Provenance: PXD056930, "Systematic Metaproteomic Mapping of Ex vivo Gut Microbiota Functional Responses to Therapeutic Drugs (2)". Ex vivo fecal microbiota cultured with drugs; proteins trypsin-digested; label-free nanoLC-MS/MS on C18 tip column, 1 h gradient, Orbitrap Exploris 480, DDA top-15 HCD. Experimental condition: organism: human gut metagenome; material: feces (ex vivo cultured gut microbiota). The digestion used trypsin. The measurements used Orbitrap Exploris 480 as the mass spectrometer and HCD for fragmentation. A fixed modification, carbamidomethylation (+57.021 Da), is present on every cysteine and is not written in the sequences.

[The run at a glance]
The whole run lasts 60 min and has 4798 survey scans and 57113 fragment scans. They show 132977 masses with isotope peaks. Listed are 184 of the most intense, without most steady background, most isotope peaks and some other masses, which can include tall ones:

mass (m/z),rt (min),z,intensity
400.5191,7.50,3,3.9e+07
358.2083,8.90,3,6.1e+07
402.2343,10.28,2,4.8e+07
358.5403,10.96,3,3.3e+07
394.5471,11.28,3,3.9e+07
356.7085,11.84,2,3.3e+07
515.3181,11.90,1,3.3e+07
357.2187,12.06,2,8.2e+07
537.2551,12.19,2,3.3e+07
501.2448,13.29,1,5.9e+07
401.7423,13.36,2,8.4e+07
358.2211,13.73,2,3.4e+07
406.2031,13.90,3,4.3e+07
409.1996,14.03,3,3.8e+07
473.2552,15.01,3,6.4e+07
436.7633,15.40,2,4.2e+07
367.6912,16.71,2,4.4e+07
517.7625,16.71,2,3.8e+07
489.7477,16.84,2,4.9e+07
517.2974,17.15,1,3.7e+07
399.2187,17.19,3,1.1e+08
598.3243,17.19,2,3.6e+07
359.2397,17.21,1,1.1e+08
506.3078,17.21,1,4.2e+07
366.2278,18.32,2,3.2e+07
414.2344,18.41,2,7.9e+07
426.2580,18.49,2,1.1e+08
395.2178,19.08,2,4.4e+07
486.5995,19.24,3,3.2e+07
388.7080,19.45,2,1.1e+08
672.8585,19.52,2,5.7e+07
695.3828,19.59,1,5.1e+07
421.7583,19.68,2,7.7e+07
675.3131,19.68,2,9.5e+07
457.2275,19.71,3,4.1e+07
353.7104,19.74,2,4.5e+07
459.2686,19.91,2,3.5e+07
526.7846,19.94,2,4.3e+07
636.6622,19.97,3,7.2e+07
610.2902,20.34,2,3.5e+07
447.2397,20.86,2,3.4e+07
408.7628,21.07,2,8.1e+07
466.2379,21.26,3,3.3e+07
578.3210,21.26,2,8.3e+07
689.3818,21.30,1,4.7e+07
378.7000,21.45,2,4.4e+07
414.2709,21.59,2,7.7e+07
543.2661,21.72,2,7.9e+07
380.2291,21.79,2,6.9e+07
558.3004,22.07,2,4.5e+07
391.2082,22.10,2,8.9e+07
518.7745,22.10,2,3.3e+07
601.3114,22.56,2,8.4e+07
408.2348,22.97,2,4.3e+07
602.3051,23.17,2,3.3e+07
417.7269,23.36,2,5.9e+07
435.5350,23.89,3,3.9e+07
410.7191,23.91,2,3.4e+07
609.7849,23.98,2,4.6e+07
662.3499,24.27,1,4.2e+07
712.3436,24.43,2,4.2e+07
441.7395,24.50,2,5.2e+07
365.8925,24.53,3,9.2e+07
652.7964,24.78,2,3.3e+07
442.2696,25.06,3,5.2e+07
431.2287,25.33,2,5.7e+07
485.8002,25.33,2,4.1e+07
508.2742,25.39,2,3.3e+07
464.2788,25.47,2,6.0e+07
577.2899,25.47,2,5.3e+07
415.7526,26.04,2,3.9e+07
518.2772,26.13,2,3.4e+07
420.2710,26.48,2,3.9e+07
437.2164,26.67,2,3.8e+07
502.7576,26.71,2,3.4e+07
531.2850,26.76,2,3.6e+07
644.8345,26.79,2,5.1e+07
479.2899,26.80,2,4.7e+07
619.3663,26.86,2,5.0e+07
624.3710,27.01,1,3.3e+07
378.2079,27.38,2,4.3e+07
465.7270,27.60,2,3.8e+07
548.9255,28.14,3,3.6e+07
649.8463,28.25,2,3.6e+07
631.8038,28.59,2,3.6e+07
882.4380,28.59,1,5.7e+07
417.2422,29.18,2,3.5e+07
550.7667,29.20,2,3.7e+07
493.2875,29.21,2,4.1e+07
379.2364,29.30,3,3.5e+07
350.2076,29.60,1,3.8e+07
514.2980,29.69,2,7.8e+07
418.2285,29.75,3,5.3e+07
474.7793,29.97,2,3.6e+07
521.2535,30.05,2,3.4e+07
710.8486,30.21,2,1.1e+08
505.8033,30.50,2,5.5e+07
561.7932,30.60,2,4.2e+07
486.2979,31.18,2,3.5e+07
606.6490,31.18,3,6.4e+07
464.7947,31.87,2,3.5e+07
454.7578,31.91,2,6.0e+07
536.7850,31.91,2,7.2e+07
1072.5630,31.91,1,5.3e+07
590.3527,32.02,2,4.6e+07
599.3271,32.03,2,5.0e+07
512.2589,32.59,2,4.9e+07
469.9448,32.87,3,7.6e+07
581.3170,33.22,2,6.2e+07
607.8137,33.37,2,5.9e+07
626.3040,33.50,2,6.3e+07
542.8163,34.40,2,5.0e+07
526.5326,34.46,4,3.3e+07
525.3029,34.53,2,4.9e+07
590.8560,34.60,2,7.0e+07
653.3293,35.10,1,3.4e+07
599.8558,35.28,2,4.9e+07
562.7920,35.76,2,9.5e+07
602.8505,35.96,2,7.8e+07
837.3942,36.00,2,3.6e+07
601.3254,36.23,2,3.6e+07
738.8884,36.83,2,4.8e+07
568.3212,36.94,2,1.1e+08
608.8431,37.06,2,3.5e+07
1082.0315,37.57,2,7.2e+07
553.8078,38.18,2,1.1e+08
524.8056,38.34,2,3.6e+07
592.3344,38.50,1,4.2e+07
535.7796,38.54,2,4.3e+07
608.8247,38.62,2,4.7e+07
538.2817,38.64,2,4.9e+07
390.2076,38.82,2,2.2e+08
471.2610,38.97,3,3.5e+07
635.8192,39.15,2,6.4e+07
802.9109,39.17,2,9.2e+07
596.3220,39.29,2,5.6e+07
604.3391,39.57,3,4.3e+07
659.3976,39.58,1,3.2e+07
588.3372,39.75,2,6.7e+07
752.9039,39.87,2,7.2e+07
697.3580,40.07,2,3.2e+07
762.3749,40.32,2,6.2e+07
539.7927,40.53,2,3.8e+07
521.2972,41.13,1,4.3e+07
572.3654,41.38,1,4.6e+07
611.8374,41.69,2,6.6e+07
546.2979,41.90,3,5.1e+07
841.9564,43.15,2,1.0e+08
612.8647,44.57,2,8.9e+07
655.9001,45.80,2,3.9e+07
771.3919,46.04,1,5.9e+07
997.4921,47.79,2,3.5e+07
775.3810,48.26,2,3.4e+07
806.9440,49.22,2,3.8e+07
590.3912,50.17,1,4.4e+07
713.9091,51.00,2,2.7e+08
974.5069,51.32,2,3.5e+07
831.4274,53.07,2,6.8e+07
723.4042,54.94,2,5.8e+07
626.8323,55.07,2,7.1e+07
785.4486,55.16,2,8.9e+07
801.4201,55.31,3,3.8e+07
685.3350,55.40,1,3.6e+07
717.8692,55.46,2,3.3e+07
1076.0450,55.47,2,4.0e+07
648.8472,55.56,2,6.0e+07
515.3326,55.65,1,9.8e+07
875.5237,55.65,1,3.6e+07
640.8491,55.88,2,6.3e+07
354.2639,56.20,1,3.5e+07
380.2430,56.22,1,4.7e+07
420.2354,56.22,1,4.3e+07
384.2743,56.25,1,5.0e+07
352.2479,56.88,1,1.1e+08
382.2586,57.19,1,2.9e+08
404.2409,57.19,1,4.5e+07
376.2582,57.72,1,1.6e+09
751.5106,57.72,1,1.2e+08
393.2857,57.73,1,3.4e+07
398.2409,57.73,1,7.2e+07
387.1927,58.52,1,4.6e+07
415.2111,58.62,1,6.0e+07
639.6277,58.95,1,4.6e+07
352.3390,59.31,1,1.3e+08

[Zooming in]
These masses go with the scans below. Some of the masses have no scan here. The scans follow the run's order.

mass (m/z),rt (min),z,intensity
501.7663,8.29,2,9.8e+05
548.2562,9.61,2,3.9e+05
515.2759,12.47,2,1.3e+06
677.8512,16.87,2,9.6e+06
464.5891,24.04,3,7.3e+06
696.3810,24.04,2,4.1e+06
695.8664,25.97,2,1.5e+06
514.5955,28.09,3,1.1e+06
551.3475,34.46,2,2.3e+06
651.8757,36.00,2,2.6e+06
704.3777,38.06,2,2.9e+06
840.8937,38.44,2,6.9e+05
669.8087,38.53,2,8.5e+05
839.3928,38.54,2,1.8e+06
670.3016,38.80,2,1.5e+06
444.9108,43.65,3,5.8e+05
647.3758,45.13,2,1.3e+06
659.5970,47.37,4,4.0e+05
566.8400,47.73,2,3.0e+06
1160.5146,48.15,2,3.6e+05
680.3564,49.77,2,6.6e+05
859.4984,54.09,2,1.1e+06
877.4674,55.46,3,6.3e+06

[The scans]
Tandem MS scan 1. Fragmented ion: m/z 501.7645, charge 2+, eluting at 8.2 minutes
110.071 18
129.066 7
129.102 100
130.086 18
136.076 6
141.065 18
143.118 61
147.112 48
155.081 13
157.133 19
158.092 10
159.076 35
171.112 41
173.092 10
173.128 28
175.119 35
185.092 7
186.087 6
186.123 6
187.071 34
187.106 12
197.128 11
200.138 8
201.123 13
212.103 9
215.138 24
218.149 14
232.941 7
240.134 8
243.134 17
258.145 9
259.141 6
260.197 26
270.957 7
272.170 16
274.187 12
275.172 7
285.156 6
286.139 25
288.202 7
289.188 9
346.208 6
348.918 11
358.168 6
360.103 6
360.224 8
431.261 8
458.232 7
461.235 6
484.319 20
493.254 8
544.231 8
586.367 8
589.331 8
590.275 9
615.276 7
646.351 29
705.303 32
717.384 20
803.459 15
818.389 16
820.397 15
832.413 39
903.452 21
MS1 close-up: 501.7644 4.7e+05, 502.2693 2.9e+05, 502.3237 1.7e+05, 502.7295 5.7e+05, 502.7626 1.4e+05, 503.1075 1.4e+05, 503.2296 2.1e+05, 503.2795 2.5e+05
Interpretation: VADAGSAAAAAK (firm)
Peak identities: {"147.112": "y1", "218.149": "y2", "289.188": "y3", "360.224": "y4", "431.261": "y5", "589.331": "y7", "646.351": "y8", "717.384": "y9", "832.413": "y10", "903.452": "y11", "171.112": "b2", "286.139": "b3", "129.102": "y1-H2O", "130.086": "y1-NH3", "200.138": "y2-H2O", "201.123": "y2-NH3", "143.118": "a2", "258.145": "a3", "493.254": "parent-NH3^2", "285.156": "int AAAA"}

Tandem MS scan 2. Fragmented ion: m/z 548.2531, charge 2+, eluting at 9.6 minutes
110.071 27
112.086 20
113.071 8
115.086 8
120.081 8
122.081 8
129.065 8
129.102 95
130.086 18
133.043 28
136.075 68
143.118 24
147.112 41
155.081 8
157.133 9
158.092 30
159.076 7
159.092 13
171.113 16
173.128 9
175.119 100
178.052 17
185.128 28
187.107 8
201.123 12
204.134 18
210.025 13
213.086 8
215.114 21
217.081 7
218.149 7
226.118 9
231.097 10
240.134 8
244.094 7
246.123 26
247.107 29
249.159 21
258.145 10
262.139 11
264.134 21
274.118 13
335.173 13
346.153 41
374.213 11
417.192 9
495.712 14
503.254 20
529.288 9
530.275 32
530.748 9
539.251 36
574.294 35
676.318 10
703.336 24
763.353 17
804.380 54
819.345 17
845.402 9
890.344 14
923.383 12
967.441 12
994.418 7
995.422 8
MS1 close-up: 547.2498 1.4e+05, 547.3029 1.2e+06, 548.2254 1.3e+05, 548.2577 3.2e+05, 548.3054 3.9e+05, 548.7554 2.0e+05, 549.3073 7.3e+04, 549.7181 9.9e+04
Interpretation: QYTEAEQAR (good)
Peak identities: {"175.119": "y1", "374.213": "y3", "503.254": "y4", "574.294": "y5", "703.336": "y6", "804.380": "y7", "967.441": "y8", "158.092": "y1-NH3", "274.118": "b2-H2O", "264.134": "a2", "539.251": "parent-H2O^2", "112.086": "immonium R-NH3", "136.075": "immonium Y"}

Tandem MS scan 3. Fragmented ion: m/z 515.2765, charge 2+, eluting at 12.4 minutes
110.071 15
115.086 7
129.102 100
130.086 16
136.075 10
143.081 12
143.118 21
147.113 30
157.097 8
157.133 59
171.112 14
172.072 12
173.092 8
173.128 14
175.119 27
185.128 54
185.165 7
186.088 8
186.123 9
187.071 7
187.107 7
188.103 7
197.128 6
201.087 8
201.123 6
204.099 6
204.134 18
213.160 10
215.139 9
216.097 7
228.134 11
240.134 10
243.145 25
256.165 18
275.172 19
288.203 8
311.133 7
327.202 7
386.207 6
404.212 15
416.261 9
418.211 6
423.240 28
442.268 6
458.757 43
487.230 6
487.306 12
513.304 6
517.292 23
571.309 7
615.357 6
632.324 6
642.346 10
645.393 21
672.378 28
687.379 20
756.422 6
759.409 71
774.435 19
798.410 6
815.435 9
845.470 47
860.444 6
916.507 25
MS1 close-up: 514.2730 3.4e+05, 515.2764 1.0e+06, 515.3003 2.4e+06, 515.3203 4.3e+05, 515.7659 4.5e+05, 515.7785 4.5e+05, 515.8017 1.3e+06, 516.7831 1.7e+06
Interpretation: GGGVSGQAGAIR (firm)
Peak identities: {"175.119": "y1", "288.203": "y2", "416.261": "y4", "615.357": "y6", "672.378": "y7", "759.409": "y8", "172.072": "b3"}

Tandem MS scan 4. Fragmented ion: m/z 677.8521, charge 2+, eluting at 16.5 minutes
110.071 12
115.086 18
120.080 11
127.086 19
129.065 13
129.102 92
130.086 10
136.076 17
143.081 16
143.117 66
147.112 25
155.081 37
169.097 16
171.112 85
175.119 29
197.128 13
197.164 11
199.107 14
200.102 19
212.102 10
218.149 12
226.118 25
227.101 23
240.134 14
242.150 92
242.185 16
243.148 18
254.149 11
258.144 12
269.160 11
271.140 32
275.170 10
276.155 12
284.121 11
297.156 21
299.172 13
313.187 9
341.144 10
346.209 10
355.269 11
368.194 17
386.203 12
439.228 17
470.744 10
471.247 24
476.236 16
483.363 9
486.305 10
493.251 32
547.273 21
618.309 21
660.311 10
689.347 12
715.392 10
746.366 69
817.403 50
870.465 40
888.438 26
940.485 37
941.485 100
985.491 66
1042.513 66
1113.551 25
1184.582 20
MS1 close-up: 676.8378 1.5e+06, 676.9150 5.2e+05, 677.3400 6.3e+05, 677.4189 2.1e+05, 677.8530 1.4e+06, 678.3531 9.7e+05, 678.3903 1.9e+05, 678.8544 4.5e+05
Interpretation: AVAAGPAAGAAAAEEK (firm)
Peak identities: {"147.112": "y1", "276.155": "y2", "476.236": "y4", "547.273": "y5", "618.309": "y6", "689.347": "y7", "746.366": "y8", "817.403": "y9", "888.438": "y10", "985.491": "y11", "493.251": "y11^2", "1042.513": "y12", "1113.551": "y13", "1184.582": "y14", "171.112": "b2", "242.150": "b3", "313.187": "b4", "129.102": "y1-H2O", "130.086": "y1-NH3", "258.144": "y2-H2O", "143.117": "a2", "115.086": "int AA-CO", "127.086": "int GP-CO", "129.065": "int AG", "143.081": "int AA", "155.081": "int GP", "169.097": "int PA", "200.102": "int AAG", "226.118": "int AGP", "240.134": "int PAA", "271.140": "int AAGA", "297.156": "int AAGP", "299.172": "int VAAG", "368.194": "int PAAGA", "439.228": "int PAAGAA"}

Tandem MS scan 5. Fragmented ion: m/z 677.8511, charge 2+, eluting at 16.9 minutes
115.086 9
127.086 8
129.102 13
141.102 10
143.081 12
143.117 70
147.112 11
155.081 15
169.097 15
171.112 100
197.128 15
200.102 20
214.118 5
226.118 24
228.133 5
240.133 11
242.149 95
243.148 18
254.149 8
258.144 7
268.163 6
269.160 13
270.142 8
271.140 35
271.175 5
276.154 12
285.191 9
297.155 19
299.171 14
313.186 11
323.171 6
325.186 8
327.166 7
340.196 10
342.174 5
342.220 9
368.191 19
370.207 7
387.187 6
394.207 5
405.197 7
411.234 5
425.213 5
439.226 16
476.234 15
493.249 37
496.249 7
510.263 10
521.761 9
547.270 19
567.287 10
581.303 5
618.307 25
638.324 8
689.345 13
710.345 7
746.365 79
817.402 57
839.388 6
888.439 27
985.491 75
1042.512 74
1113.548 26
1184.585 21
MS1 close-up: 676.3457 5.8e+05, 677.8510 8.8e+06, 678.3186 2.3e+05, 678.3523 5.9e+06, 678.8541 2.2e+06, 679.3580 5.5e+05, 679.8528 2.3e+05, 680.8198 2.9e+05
Same precursor as scan 4 and at about the same time. Shared peaks include that scan's y8, y9, y10, y11, y11^2, y12, y13 and y14.
Interpretation: AVAAGPAAGAAAAEEK (firm)
Peak identities: {"147.112": "y1", "276.154": "y2", "405.197": "y3", "476.234": "y4", "547.270": "y5", "618.307": "y6", "689.345": "y7", "746.365": "y8", "817.402": "y9", "888.439": "y10", "985.491": "y11", "493.249": "y11^2", "1042.512": "y12", "521.761": "y12^2", "1113.548": "y13", "1184.585": "y14", "171.112": "b2", "242.149": "b3", "313.186": "b4", "370.207": "b5", "129.102": "y1-H2O", "258.144": "y2-H2O", "387.187": "y3-H2O", "143.117": "a2", "285.191": "a4", "115.086": "int AA-CO", "127.086": "int GP-CO", "141.102": "int PA-CO", "143.081": "int AA", "155.081": "int GP", "169.097": "int PA", "200.102": "int AAG", "214.118": "int AAA", "226.118": "int AGP", "240.133": "int PAA", "271.140": "int AAGA", "297.155": "int AAGP", "299.171": "int VAAG", "368.191": "int PAAGA", "439.226": "int PAAGAA"}

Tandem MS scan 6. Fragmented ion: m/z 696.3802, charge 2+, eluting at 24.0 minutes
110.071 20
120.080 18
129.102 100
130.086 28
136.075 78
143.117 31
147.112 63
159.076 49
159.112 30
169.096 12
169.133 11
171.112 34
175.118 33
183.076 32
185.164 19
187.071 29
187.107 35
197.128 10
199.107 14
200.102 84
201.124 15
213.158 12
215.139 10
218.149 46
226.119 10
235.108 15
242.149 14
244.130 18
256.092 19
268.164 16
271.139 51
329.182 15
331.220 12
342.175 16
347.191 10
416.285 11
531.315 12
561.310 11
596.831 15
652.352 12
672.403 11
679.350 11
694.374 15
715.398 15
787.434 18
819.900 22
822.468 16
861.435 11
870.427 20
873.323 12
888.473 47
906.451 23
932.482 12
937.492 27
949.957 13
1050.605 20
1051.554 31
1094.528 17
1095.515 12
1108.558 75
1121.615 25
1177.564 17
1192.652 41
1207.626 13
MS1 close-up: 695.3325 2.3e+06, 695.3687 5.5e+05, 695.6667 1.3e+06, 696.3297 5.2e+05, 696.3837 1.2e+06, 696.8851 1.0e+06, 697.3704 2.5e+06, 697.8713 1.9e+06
Interpretation: AQAALDKYAIEAK (firm)
Peak identities: {"147.112": "y1", "218.149": "y2", "347.191": "y3", "531.315": "y5", "694.374": "y6", "822.468": "y7", "937.492": "y8", "1121.615": "y10", "561.310": "y10^2", "1192.652": "y11", "596.831": "y11^2", "200.102": "b2", "271.139": "b3", "342.175": "b4", "861.435": "b8", "932.482": "b9", "129.102": "y1-H2O", "130.086": "y1-NH3", "201.124": "y2-NH3", "329.182": "y3-H2O", "652.352": "y12-NH3^2", "183.076": "b2-NH3", "136.075": "immonium Y"}

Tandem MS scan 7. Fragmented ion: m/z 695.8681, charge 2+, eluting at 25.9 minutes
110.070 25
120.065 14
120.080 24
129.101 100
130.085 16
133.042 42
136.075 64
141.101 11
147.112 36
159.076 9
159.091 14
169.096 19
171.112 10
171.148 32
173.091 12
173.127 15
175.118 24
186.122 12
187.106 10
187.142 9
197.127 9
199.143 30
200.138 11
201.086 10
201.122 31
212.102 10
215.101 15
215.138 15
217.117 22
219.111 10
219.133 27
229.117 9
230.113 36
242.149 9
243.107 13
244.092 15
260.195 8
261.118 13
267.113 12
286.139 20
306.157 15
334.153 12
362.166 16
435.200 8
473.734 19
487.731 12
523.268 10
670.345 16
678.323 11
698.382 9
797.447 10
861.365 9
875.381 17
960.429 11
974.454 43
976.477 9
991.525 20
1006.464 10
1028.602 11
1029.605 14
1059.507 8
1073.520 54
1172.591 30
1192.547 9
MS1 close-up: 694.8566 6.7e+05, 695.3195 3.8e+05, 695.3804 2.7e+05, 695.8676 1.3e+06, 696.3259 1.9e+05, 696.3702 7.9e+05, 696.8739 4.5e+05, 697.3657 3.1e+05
Interpretation: LKDATGCEVVVVT (fair)
Peak identities: {"120.065": "y1", "219.133": "y2", "875.381": "b8", "974.454": "b9", "487.731": "b9^2", "1073.520": "b10", "1172.591": "b11", "201.122": "y2-H2O", "133.042": "immonium C(cam)"}

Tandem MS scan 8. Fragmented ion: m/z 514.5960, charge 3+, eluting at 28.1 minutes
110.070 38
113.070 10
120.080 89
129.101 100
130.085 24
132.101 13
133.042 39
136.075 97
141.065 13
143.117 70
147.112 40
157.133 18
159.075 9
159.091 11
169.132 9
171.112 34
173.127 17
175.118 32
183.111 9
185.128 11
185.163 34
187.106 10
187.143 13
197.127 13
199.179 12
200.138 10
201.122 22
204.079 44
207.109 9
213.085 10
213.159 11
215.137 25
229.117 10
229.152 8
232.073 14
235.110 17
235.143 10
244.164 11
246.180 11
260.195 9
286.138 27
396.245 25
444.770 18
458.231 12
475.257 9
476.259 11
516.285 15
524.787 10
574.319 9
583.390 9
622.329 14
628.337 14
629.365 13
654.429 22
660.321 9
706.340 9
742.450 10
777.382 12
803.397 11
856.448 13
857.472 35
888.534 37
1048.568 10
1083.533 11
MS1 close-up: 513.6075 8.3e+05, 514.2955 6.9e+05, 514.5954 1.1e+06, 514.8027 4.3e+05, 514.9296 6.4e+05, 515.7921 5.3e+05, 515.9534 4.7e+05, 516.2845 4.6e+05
Interpretation: CAYVCPHAVIRPV (firm)
Peak identities: {"215.137": "y2", "583.390": "y5", "654.429": "y6", "396.245": "y7^2", "888.534": "y8", "444.770": "y8^2", "1048.568": "y9", "524.787": "y9^2", "574.319": "y10^2", "232.073": "b2", "197.127": "y2-H2O", "133.042": "a1", "204.079": "a2", "110.070": "immonium H", "136.075": "immonium Y"}

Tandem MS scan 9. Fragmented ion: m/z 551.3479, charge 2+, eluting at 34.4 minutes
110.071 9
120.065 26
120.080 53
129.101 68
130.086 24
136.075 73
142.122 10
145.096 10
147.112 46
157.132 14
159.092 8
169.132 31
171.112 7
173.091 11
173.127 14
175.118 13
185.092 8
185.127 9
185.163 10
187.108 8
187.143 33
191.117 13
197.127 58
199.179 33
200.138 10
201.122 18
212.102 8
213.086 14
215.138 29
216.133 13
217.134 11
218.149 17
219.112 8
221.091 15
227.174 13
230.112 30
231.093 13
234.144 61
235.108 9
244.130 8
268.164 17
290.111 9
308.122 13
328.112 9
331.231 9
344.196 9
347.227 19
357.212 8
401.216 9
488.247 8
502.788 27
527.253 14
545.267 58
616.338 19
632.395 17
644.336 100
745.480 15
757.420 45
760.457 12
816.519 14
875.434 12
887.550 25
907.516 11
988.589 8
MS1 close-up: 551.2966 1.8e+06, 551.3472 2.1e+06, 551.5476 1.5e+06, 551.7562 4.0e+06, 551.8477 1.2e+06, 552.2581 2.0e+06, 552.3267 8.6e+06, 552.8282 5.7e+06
Interpretation: LTAAITTVLAK (firm)
Peak identities: {"147.112": "y1", "218.149": "y2", "331.231": "y3", "632.395": "y6", "745.480": "y7", "816.519": "y8", "887.550": "y9", "988.589": "y10", "215.138": "b2", "357.212": "b4", "129.101": "y1-H2O", "130.086": "y1-NH3", "200.138": "y2-H2O", "201.122": "y2-NH3", "197.127": "b2-H2O", "268.164": "b3-H2O", "187.143": "a2"}

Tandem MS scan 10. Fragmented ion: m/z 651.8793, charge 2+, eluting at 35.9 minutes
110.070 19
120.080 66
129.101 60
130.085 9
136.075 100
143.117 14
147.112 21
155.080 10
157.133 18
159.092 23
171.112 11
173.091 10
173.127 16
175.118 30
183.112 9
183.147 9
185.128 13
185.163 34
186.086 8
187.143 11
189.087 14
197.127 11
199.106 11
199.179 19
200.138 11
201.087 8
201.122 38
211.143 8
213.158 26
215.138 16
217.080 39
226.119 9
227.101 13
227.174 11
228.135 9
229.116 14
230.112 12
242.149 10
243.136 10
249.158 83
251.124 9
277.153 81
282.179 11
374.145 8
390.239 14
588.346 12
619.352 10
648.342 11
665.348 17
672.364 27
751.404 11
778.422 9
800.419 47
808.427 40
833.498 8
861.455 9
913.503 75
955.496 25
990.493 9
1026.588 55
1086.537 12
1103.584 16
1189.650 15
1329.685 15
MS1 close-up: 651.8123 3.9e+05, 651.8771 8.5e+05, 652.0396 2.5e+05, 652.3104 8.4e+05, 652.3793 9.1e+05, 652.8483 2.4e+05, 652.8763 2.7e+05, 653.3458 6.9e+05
Interpretation: IYILQARPETV (good)
Peak identities: {"672.364": "y6", "800.419": "y7", "913.503": "y8", "1026.588": "y9", "1189.650": "y10", "277.153": "b2", "390.239": "b3", "201.122": "y2-H2O", "249.158": "a2", "136.075": "immonium Y"}

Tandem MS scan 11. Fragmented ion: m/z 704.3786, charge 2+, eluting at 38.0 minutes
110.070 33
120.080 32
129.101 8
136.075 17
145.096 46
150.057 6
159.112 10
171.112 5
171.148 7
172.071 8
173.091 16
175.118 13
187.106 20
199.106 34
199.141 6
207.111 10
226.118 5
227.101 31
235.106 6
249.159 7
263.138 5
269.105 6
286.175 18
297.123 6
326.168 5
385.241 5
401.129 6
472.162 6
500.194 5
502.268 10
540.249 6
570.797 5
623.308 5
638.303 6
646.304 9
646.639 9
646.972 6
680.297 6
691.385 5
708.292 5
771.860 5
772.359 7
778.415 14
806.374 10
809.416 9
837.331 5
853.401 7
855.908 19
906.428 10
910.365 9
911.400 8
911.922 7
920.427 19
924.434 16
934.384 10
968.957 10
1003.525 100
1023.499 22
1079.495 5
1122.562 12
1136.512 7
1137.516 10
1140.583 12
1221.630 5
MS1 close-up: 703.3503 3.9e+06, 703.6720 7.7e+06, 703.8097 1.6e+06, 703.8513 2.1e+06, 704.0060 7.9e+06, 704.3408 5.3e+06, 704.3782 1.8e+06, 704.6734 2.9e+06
Interpretation: SVVVVDSVYDAVR (firm)
Peak identities: {"175.118": "y1", "623.308": "y5", "809.416": "y7", "924.434": "y8", "1023.499": "y9", "1122.562": "y10", "1221.630": "y11", "187.106": "b2", "286.175": "b3", "385.241": "b4", "906.428": "y8-H2O", "159.112": "a2", "136.075": "immonium Y"}

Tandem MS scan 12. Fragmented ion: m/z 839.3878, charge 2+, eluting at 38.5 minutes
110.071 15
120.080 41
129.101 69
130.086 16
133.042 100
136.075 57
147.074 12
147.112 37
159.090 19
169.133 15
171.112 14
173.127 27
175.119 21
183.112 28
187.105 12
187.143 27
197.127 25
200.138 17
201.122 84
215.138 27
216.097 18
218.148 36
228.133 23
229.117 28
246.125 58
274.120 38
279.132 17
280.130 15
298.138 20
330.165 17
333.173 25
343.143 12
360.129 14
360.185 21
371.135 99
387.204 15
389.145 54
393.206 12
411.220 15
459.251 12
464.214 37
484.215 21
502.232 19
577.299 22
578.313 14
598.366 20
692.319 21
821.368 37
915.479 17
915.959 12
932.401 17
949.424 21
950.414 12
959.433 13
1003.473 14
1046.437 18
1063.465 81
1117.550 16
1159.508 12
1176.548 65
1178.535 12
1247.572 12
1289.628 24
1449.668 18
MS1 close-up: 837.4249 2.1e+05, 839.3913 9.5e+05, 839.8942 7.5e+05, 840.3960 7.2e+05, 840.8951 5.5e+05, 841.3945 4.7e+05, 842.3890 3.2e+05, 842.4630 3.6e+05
Interpretation: EVCLLNQEDIMDAK (good)
Peak identities: {"147.112": "y1", "218.148": "y2", "333.173": "y3", "464.214": "y4", "577.299": "y5", "692.319": "y6", "821.368": "y7", "949.424": "y8", "1063.465": "y9", "1176.548": "y10", "1289.628": "y11", "1449.668": "y12", "229.117": "b2", "389.145": "b3", "502.232": "b4", "129.101": "y1-H2O", "130.086": "y1-NH3", "200.138": "y2-H2O", "932.401": "y8-NH3", "1046.437": "y9-NH3", "1159.508": "y10-NH3", "371.135": "b3-H2O", "484.215": "b4-H2O", "201.122": "a2", "228.133": "int LN", "246.125": "int CL-CO", "274.120": "int CL", "387.204": "int CLL", "133.042": "immonium C(cam)"}

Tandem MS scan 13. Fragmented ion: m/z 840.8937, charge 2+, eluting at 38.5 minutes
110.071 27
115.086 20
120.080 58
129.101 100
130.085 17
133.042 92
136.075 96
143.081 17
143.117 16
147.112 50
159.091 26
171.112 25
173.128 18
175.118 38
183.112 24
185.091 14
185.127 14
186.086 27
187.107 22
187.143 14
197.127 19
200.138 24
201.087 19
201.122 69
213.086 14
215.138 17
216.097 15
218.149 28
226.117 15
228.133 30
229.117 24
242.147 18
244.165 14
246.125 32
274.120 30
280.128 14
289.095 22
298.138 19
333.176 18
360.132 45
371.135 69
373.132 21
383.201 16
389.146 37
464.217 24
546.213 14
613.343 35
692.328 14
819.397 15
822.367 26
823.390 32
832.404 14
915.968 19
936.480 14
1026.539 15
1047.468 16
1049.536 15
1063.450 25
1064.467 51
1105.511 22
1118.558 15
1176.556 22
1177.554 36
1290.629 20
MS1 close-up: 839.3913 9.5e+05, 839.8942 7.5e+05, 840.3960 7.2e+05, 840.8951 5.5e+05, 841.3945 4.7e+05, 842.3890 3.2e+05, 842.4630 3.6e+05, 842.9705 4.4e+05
Interpretation: EVCLLN[Deamidated]QEDIMDAK via the M+2 peak (fair); EVCLLNQ[Deamidated]EDIMDAK via the M+2 peak (speculative)
Peak identities, taking the likeliest candidate: {"147.112": "y1", "218.149": "y2", "333.176": "y3", "464.217": "y4", "692.328": "y6", "1064.467": "y9", "1177.554": "y10", "1290.629": "y11", "229.117": "b2", "389.146": "b3", "129.101": "y1-H2O", "130.085": "y1-NH3", "200.138": "y2-H2O", "371.135": "b3-H2O", "201.122": "a2", "373.132": "int N[Deamidated]QE", "133.042": "immonium C(cam)"}

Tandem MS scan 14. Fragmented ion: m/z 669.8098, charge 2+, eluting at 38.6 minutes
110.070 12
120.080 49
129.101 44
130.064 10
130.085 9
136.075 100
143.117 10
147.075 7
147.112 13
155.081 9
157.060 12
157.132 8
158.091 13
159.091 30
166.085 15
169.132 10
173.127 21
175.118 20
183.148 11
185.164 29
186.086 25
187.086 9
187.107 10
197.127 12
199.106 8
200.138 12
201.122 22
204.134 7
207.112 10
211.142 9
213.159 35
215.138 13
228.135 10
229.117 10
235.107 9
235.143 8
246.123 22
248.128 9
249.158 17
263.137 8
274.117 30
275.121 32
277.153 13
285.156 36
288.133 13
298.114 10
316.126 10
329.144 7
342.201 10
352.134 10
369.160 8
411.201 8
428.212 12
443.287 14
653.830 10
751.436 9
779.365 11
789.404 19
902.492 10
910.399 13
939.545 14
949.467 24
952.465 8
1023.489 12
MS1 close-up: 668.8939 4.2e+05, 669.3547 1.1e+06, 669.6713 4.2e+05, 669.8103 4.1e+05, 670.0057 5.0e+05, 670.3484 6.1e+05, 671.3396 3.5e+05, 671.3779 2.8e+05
Interpretation: EWLMENGFQGK (firm)
Peak identities: {"147.112": "y1", "204.134": "y2", "779.365": "y7", "910.399": "y8", "1023.489": "y9", "316.126": "b2", "129.101": "y1-H2O", "130.085": "y1-NH3", "187.107": "y2-NH3", "298.114": "b2-H2O", "411.201": "b3-H2O", "288.133": "a2", "120.080": "immonium F", "159.091": "immonium W"}

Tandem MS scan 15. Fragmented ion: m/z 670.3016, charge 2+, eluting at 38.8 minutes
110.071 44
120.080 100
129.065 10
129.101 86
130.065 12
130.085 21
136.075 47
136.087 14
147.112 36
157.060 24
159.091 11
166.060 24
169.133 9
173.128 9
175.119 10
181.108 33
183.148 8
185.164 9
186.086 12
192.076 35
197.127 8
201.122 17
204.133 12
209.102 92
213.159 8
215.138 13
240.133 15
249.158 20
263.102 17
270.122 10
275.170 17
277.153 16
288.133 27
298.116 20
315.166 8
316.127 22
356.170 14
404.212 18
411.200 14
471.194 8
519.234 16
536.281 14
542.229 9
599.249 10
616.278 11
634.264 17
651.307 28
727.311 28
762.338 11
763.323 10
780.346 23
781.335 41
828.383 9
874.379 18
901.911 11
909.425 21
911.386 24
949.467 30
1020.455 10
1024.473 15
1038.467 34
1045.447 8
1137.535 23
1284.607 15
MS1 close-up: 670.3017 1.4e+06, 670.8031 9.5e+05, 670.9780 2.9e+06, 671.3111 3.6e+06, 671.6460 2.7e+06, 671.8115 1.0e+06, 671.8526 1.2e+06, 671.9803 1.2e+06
Against scan 14, this peptide measures about 0.98 Da heavier. Recurring here: that scan's b2, y1 and y2. Shifted by that mass: that scan's y7 to 780.346, y8 to 911.386, y9 to 1024.473.
Interpretation: EWLMEN[Deamidated]GFQGK (firm)
Peak identities: {"147.112": "y1", "204.133": "y2", "536.281": "y5", "651.307": "y6", "780.346": "y7", "911.386": "y8", "1024.473": "y9", "316.127": "b2", "129.101": "y1-H2O", "130.085": "y1-NH3", "315.166": "y3-NH3", "762.338": "y7-H2O", "763.323": "y7-NH3", "298.116": "b2-H2O", "411.200": "b3-H2O", "288.133": "a2", "120.080": "immonium F", "159.091": "immonium W"}

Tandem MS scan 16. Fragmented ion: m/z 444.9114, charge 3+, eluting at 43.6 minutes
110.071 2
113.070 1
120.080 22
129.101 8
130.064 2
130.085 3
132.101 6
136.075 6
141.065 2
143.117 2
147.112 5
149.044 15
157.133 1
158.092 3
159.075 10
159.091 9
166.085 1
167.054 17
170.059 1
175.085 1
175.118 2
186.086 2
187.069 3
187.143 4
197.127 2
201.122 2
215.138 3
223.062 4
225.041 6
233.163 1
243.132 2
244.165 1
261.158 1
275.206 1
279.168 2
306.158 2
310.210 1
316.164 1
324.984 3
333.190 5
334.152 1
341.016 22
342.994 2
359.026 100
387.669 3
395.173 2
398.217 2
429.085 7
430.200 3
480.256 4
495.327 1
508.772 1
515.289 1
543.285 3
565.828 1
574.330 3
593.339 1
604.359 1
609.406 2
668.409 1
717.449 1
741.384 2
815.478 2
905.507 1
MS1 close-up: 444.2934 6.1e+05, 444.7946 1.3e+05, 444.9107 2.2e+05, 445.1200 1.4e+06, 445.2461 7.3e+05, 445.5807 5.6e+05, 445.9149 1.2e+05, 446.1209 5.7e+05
Interpretation: NALEGMLDTLKK (good)
Peak identities: {"147.112": "y1", "275.206": "y2", "604.359": "y5", "717.449": "y6", "905.507": "y8", "186.086": "b2", "129.101": "y1-H2O", "130.085": "y1-NH3", "508.772": "y9-H2O^2", "158.092": "a2"}

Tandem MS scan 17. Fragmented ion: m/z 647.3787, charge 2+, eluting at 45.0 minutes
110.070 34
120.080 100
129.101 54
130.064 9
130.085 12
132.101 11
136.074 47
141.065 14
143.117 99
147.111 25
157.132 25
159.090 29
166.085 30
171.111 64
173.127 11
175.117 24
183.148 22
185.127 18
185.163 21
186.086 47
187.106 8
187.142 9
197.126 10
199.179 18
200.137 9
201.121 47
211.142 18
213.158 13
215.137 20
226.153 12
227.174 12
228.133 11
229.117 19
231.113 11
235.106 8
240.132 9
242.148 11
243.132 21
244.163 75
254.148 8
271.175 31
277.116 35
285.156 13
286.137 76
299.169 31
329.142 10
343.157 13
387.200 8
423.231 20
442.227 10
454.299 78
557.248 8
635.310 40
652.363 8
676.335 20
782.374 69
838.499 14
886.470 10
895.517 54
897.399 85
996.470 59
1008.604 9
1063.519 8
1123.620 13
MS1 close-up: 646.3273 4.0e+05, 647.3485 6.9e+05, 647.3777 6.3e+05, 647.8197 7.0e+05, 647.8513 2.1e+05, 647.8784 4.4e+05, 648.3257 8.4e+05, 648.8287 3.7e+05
Interpretation: GIDLGGDVIPLPK (firm)
Peak identities: {"147.111": "y1", "244.163": "y2", "454.299": "y4", "838.499": "y8", "895.517": "y9", "1008.604": "y10", "1123.620": "y11", "171.111": "b2", "286.137": "b3", "129.101": "y1-H2O", "130.085": "y1-NH3", "226.153": "y2-H2O", "143.117": "a2", "228.133": "int LGG", "329.142": "int GGDV", "343.157": "int DLGG"}

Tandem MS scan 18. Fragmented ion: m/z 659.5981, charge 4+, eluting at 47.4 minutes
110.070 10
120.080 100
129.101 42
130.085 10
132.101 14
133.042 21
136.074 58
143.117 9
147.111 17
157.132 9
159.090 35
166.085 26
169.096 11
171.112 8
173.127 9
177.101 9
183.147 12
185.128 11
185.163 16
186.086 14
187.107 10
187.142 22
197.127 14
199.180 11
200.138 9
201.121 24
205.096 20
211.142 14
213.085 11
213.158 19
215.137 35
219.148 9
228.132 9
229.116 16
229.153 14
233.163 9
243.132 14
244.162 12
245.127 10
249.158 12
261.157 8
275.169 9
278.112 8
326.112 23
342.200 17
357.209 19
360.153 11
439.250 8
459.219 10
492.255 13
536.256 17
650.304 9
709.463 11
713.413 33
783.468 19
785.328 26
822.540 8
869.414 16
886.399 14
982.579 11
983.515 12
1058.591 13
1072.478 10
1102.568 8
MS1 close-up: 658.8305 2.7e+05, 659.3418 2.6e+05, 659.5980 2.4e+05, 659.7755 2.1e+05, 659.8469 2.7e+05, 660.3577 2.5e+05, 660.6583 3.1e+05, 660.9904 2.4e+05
Interpretation: TSHEIQKIEALENEDLAPLIDQK via the M+1 peak (tentative)
Peak identities: {"147.111": "y1", "275.169": "y2", "713.413": "y6", "357.209": "y6^2", "869.414": "b15^2", "129.101": "y1-H2O", "130.085": "y1-NH3", "110.070": "immonium H"}

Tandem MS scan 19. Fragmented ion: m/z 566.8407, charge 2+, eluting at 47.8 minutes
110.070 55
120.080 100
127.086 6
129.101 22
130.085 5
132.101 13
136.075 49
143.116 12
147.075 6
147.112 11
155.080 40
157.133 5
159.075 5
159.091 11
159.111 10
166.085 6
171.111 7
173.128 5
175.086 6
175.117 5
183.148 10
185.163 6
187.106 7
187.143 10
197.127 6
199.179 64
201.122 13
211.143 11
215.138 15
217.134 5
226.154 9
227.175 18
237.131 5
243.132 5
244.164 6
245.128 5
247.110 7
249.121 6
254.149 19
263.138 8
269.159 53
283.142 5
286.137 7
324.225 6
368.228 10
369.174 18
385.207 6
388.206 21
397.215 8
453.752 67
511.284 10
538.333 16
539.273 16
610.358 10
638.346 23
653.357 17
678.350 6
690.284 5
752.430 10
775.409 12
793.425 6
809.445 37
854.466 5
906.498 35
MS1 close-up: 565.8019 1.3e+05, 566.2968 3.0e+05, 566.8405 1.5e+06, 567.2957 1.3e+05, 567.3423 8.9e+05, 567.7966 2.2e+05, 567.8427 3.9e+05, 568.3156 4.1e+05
Interpretation: ILPGVDGLVHI (firm)
Peak identities: {"132.101": "y1", "269.159": "y2", "368.228": "y3", "538.333": "y5", "653.357": "y6", "752.430": "y7", "809.445": "y8", "906.498": "y9", "453.752": "y9^2", "227.175": "b2", "324.225": "b3", "199.179": "a2", "254.149": "int PGV", "286.137": "int DGL", "369.174": "int PGVD", "385.207": "int VDGL", "110.070": "immonium H"}

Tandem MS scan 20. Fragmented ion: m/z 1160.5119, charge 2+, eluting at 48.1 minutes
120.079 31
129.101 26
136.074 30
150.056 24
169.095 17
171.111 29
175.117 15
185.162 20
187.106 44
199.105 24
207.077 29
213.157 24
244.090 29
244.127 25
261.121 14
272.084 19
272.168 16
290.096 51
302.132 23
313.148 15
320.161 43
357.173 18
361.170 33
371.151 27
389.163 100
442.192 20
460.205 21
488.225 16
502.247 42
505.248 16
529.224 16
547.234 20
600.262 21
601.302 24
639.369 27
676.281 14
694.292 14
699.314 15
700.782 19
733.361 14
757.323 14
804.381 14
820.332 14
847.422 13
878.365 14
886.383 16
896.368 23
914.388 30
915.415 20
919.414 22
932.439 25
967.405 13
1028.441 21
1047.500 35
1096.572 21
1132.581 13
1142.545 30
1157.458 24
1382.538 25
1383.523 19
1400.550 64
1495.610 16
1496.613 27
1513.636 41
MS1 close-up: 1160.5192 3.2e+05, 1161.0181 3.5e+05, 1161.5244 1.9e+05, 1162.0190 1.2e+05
Interpretation: AATSESFGYNEDQIVSSDVIGM (firm)
Peak identities: {"150.056": "y1", "207.077": "y2", "320.161": "y3", "244.127": "b3", "460.205": "b5", "547.234": "b6", "694.292": "b7", "914.388": "b9", "1028.441": "b10", "1157.458": "b11", "1400.550": "b13", "1513.636": "b14", "313.148": "b4-H2O", "442.192": "b5-H2O", "529.224": "b6-H2O", "676.281": "b7-H2O", "896.368": "b9-H2O", "1382.538": "b13-H2O", "1383.523": "b13-NH3", "1495.610": "b14-H2O", "1496.613": "b14-NH3", "886.383": "a9", "272.084": "int SSD-H2O", "290.096": "int SSD", "302.132": "int SDV", "357.173": "int DQI", "389.163": "int ATSE", "120.079": "immonium F", "136.074": "immonium Y"}

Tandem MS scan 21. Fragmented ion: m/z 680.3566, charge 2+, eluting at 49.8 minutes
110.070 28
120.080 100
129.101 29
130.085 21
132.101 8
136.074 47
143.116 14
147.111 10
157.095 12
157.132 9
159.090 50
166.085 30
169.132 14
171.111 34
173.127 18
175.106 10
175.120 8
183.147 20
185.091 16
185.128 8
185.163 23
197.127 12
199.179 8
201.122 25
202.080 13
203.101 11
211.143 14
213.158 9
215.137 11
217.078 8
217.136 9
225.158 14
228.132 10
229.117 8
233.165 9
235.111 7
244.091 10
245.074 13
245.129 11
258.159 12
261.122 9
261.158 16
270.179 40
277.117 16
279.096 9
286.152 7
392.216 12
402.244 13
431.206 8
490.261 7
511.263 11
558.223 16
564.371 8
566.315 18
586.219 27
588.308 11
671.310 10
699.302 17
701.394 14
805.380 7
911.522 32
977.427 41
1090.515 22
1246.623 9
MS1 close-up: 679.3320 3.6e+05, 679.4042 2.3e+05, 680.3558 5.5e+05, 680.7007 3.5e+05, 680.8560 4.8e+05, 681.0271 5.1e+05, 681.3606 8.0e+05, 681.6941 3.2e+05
Interpretation: LGVIGDFEHPYL (good)
Peak identities: {"132.101": "y1", "392.216": "y3", "805.380": "y6", "977.427": "y8", "1090.515": "y9", "171.111": "b2", "270.179": "b3", "511.263": "y4-H2O", "143.116": "a2", "110.070": "immonium H", "120.080": "immonium F", "136.074": "immonium Y"}

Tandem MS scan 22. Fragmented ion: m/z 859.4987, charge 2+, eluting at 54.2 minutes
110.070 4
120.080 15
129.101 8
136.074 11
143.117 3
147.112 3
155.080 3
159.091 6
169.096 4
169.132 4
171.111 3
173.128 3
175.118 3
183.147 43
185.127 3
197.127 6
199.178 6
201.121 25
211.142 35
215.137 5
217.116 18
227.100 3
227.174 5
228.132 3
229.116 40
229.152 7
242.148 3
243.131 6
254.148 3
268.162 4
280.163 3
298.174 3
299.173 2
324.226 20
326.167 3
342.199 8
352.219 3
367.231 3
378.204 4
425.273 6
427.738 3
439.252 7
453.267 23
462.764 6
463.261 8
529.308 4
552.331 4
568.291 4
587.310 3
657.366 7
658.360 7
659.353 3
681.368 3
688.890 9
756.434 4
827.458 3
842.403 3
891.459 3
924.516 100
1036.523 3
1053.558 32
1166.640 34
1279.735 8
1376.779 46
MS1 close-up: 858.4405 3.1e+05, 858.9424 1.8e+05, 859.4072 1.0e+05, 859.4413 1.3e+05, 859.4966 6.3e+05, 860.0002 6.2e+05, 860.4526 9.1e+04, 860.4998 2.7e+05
Interpretation: DLLPILEPAVQSGRPL (firm)
Peak identities: {"229.152": "y2", "529.308": "y5", "657.366": "y6", "756.434": "y7", "827.458": "y8", "924.516": "y9", "462.764": "y9^2", "1053.558": "y10", "1166.640": "y11", "1279.735": "y12", "1376.779": "y13", "688.890": "y13^2", "229.116": "b2", "342.199": "b3", "439.252": "b4", "552.331": "b5", "211.142": "y2-H2O", "1036.523": "y10-NH3", "201.121": "a2", "143.117": "int AV-CO", "169.096": "int PA", "171.111": "int AV", "199.178": "int LL-CO", "215.137": "int LE-CO", "227.100": "int EP", "227.174": "int LL", "228.132": "int VQ", "243.131": "int LE", "268.162": "int PAV", "324.226": "int LLP", "453.267": "int PILE"}

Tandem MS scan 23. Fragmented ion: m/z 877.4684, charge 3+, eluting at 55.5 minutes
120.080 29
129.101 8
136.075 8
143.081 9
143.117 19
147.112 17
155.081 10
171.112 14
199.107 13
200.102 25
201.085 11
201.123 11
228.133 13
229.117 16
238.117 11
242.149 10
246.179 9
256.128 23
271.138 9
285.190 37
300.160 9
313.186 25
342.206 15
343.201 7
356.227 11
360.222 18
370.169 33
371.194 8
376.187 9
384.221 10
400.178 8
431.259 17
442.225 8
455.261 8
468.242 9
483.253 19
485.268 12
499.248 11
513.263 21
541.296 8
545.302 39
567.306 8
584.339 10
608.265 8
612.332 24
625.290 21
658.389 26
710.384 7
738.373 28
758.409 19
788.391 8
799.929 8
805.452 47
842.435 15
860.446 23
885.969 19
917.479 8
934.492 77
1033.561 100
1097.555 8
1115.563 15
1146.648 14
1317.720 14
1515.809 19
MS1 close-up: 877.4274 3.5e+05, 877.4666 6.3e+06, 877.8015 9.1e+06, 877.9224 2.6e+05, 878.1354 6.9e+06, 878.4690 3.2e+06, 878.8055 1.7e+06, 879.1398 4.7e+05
Interpretation: AAGIAEVFTPGTPTGNIVEFINANVK (firm)
Peak identities: {"147.112": "y1", "246.179": "y2", "360.222": "y3", "431.259": "y4", "545.302": "y5", "658.389": "y6", "805.452": "y7", "934.492": "y8", "1033.561": "y9", "1146.648": "y10", "1317.720": "y12", "1515.809": "y14", "758.409": "y14^2", "885.969": "y17^2", "143.081": "b2", "200.102": "b3", "313.186": "b4", "384.221": "b5", "513.263": "b6", "612.332": "b7", "860.446": "b9", "1115.563": "b12", "129.101": "y1-H2O", "799.929": "y15-H2O^2", "842.435": "b9-H2O", "1097.555": "b12-H2O", "285.190": "a4", "356.227": "a5", "485.268": "a6", "584.339": "a7", "143.117": "int GI-CO", "155.081": "int PG", "171.112": "int GI", "199.107": "int TP", "201.085": "int AE", "201.123": "int EV-CO", "228.133": "int NI", "229.117": "int EV", "238.117": "int TPG-H2O", "242.149": "int AGI", "256.128": "int TPG", "370.169": "int PTGN", "376.187": "int EVF", "483.253": "int PTGNI", "120.080": "immonium F"}

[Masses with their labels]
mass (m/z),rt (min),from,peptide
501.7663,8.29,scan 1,VADAGSAAAAAK
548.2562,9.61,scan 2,QYTEAEQAR
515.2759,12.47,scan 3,GGGVSGQAGAIR
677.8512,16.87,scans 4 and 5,AVAAGPAAGAAAAEEK
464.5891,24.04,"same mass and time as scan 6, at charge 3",AQAALDKYAIEAK
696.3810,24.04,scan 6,AQAALDKYAIEAK
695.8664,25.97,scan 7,LKDATGCEVVVVT (uncertain)
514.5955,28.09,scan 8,CAYVCPHAVIRPV
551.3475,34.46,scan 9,LTAAITTVLAK
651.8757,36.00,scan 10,IYILQARPETV
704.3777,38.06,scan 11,SVVVVDSVYDAVR
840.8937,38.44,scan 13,EVCLLN[Deamidated]QEDIMDAK via the M+2 peak (uncertain)
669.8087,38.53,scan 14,EWLMENGFQGK
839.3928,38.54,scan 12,EVCLLNQEDIMDAK
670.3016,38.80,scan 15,EWLMEN[Deamidated]GFQGK
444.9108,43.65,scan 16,NALEGMLDTLKK
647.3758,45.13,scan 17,GIDLGGDVIPLPK
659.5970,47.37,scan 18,TSHEIQKIEALENEDLAPLIDQK via the M+1 peak (uncertain)
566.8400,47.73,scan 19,ILPGVDGLVHI
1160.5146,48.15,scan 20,AATSESFGYNEDQIVSSDVIGM
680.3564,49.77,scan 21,LGVIGDFEHPYL
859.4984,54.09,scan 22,DLLPILEPAVQSGRPL
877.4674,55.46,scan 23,AAGIAEVFTPGTPTGNIVEFINANVK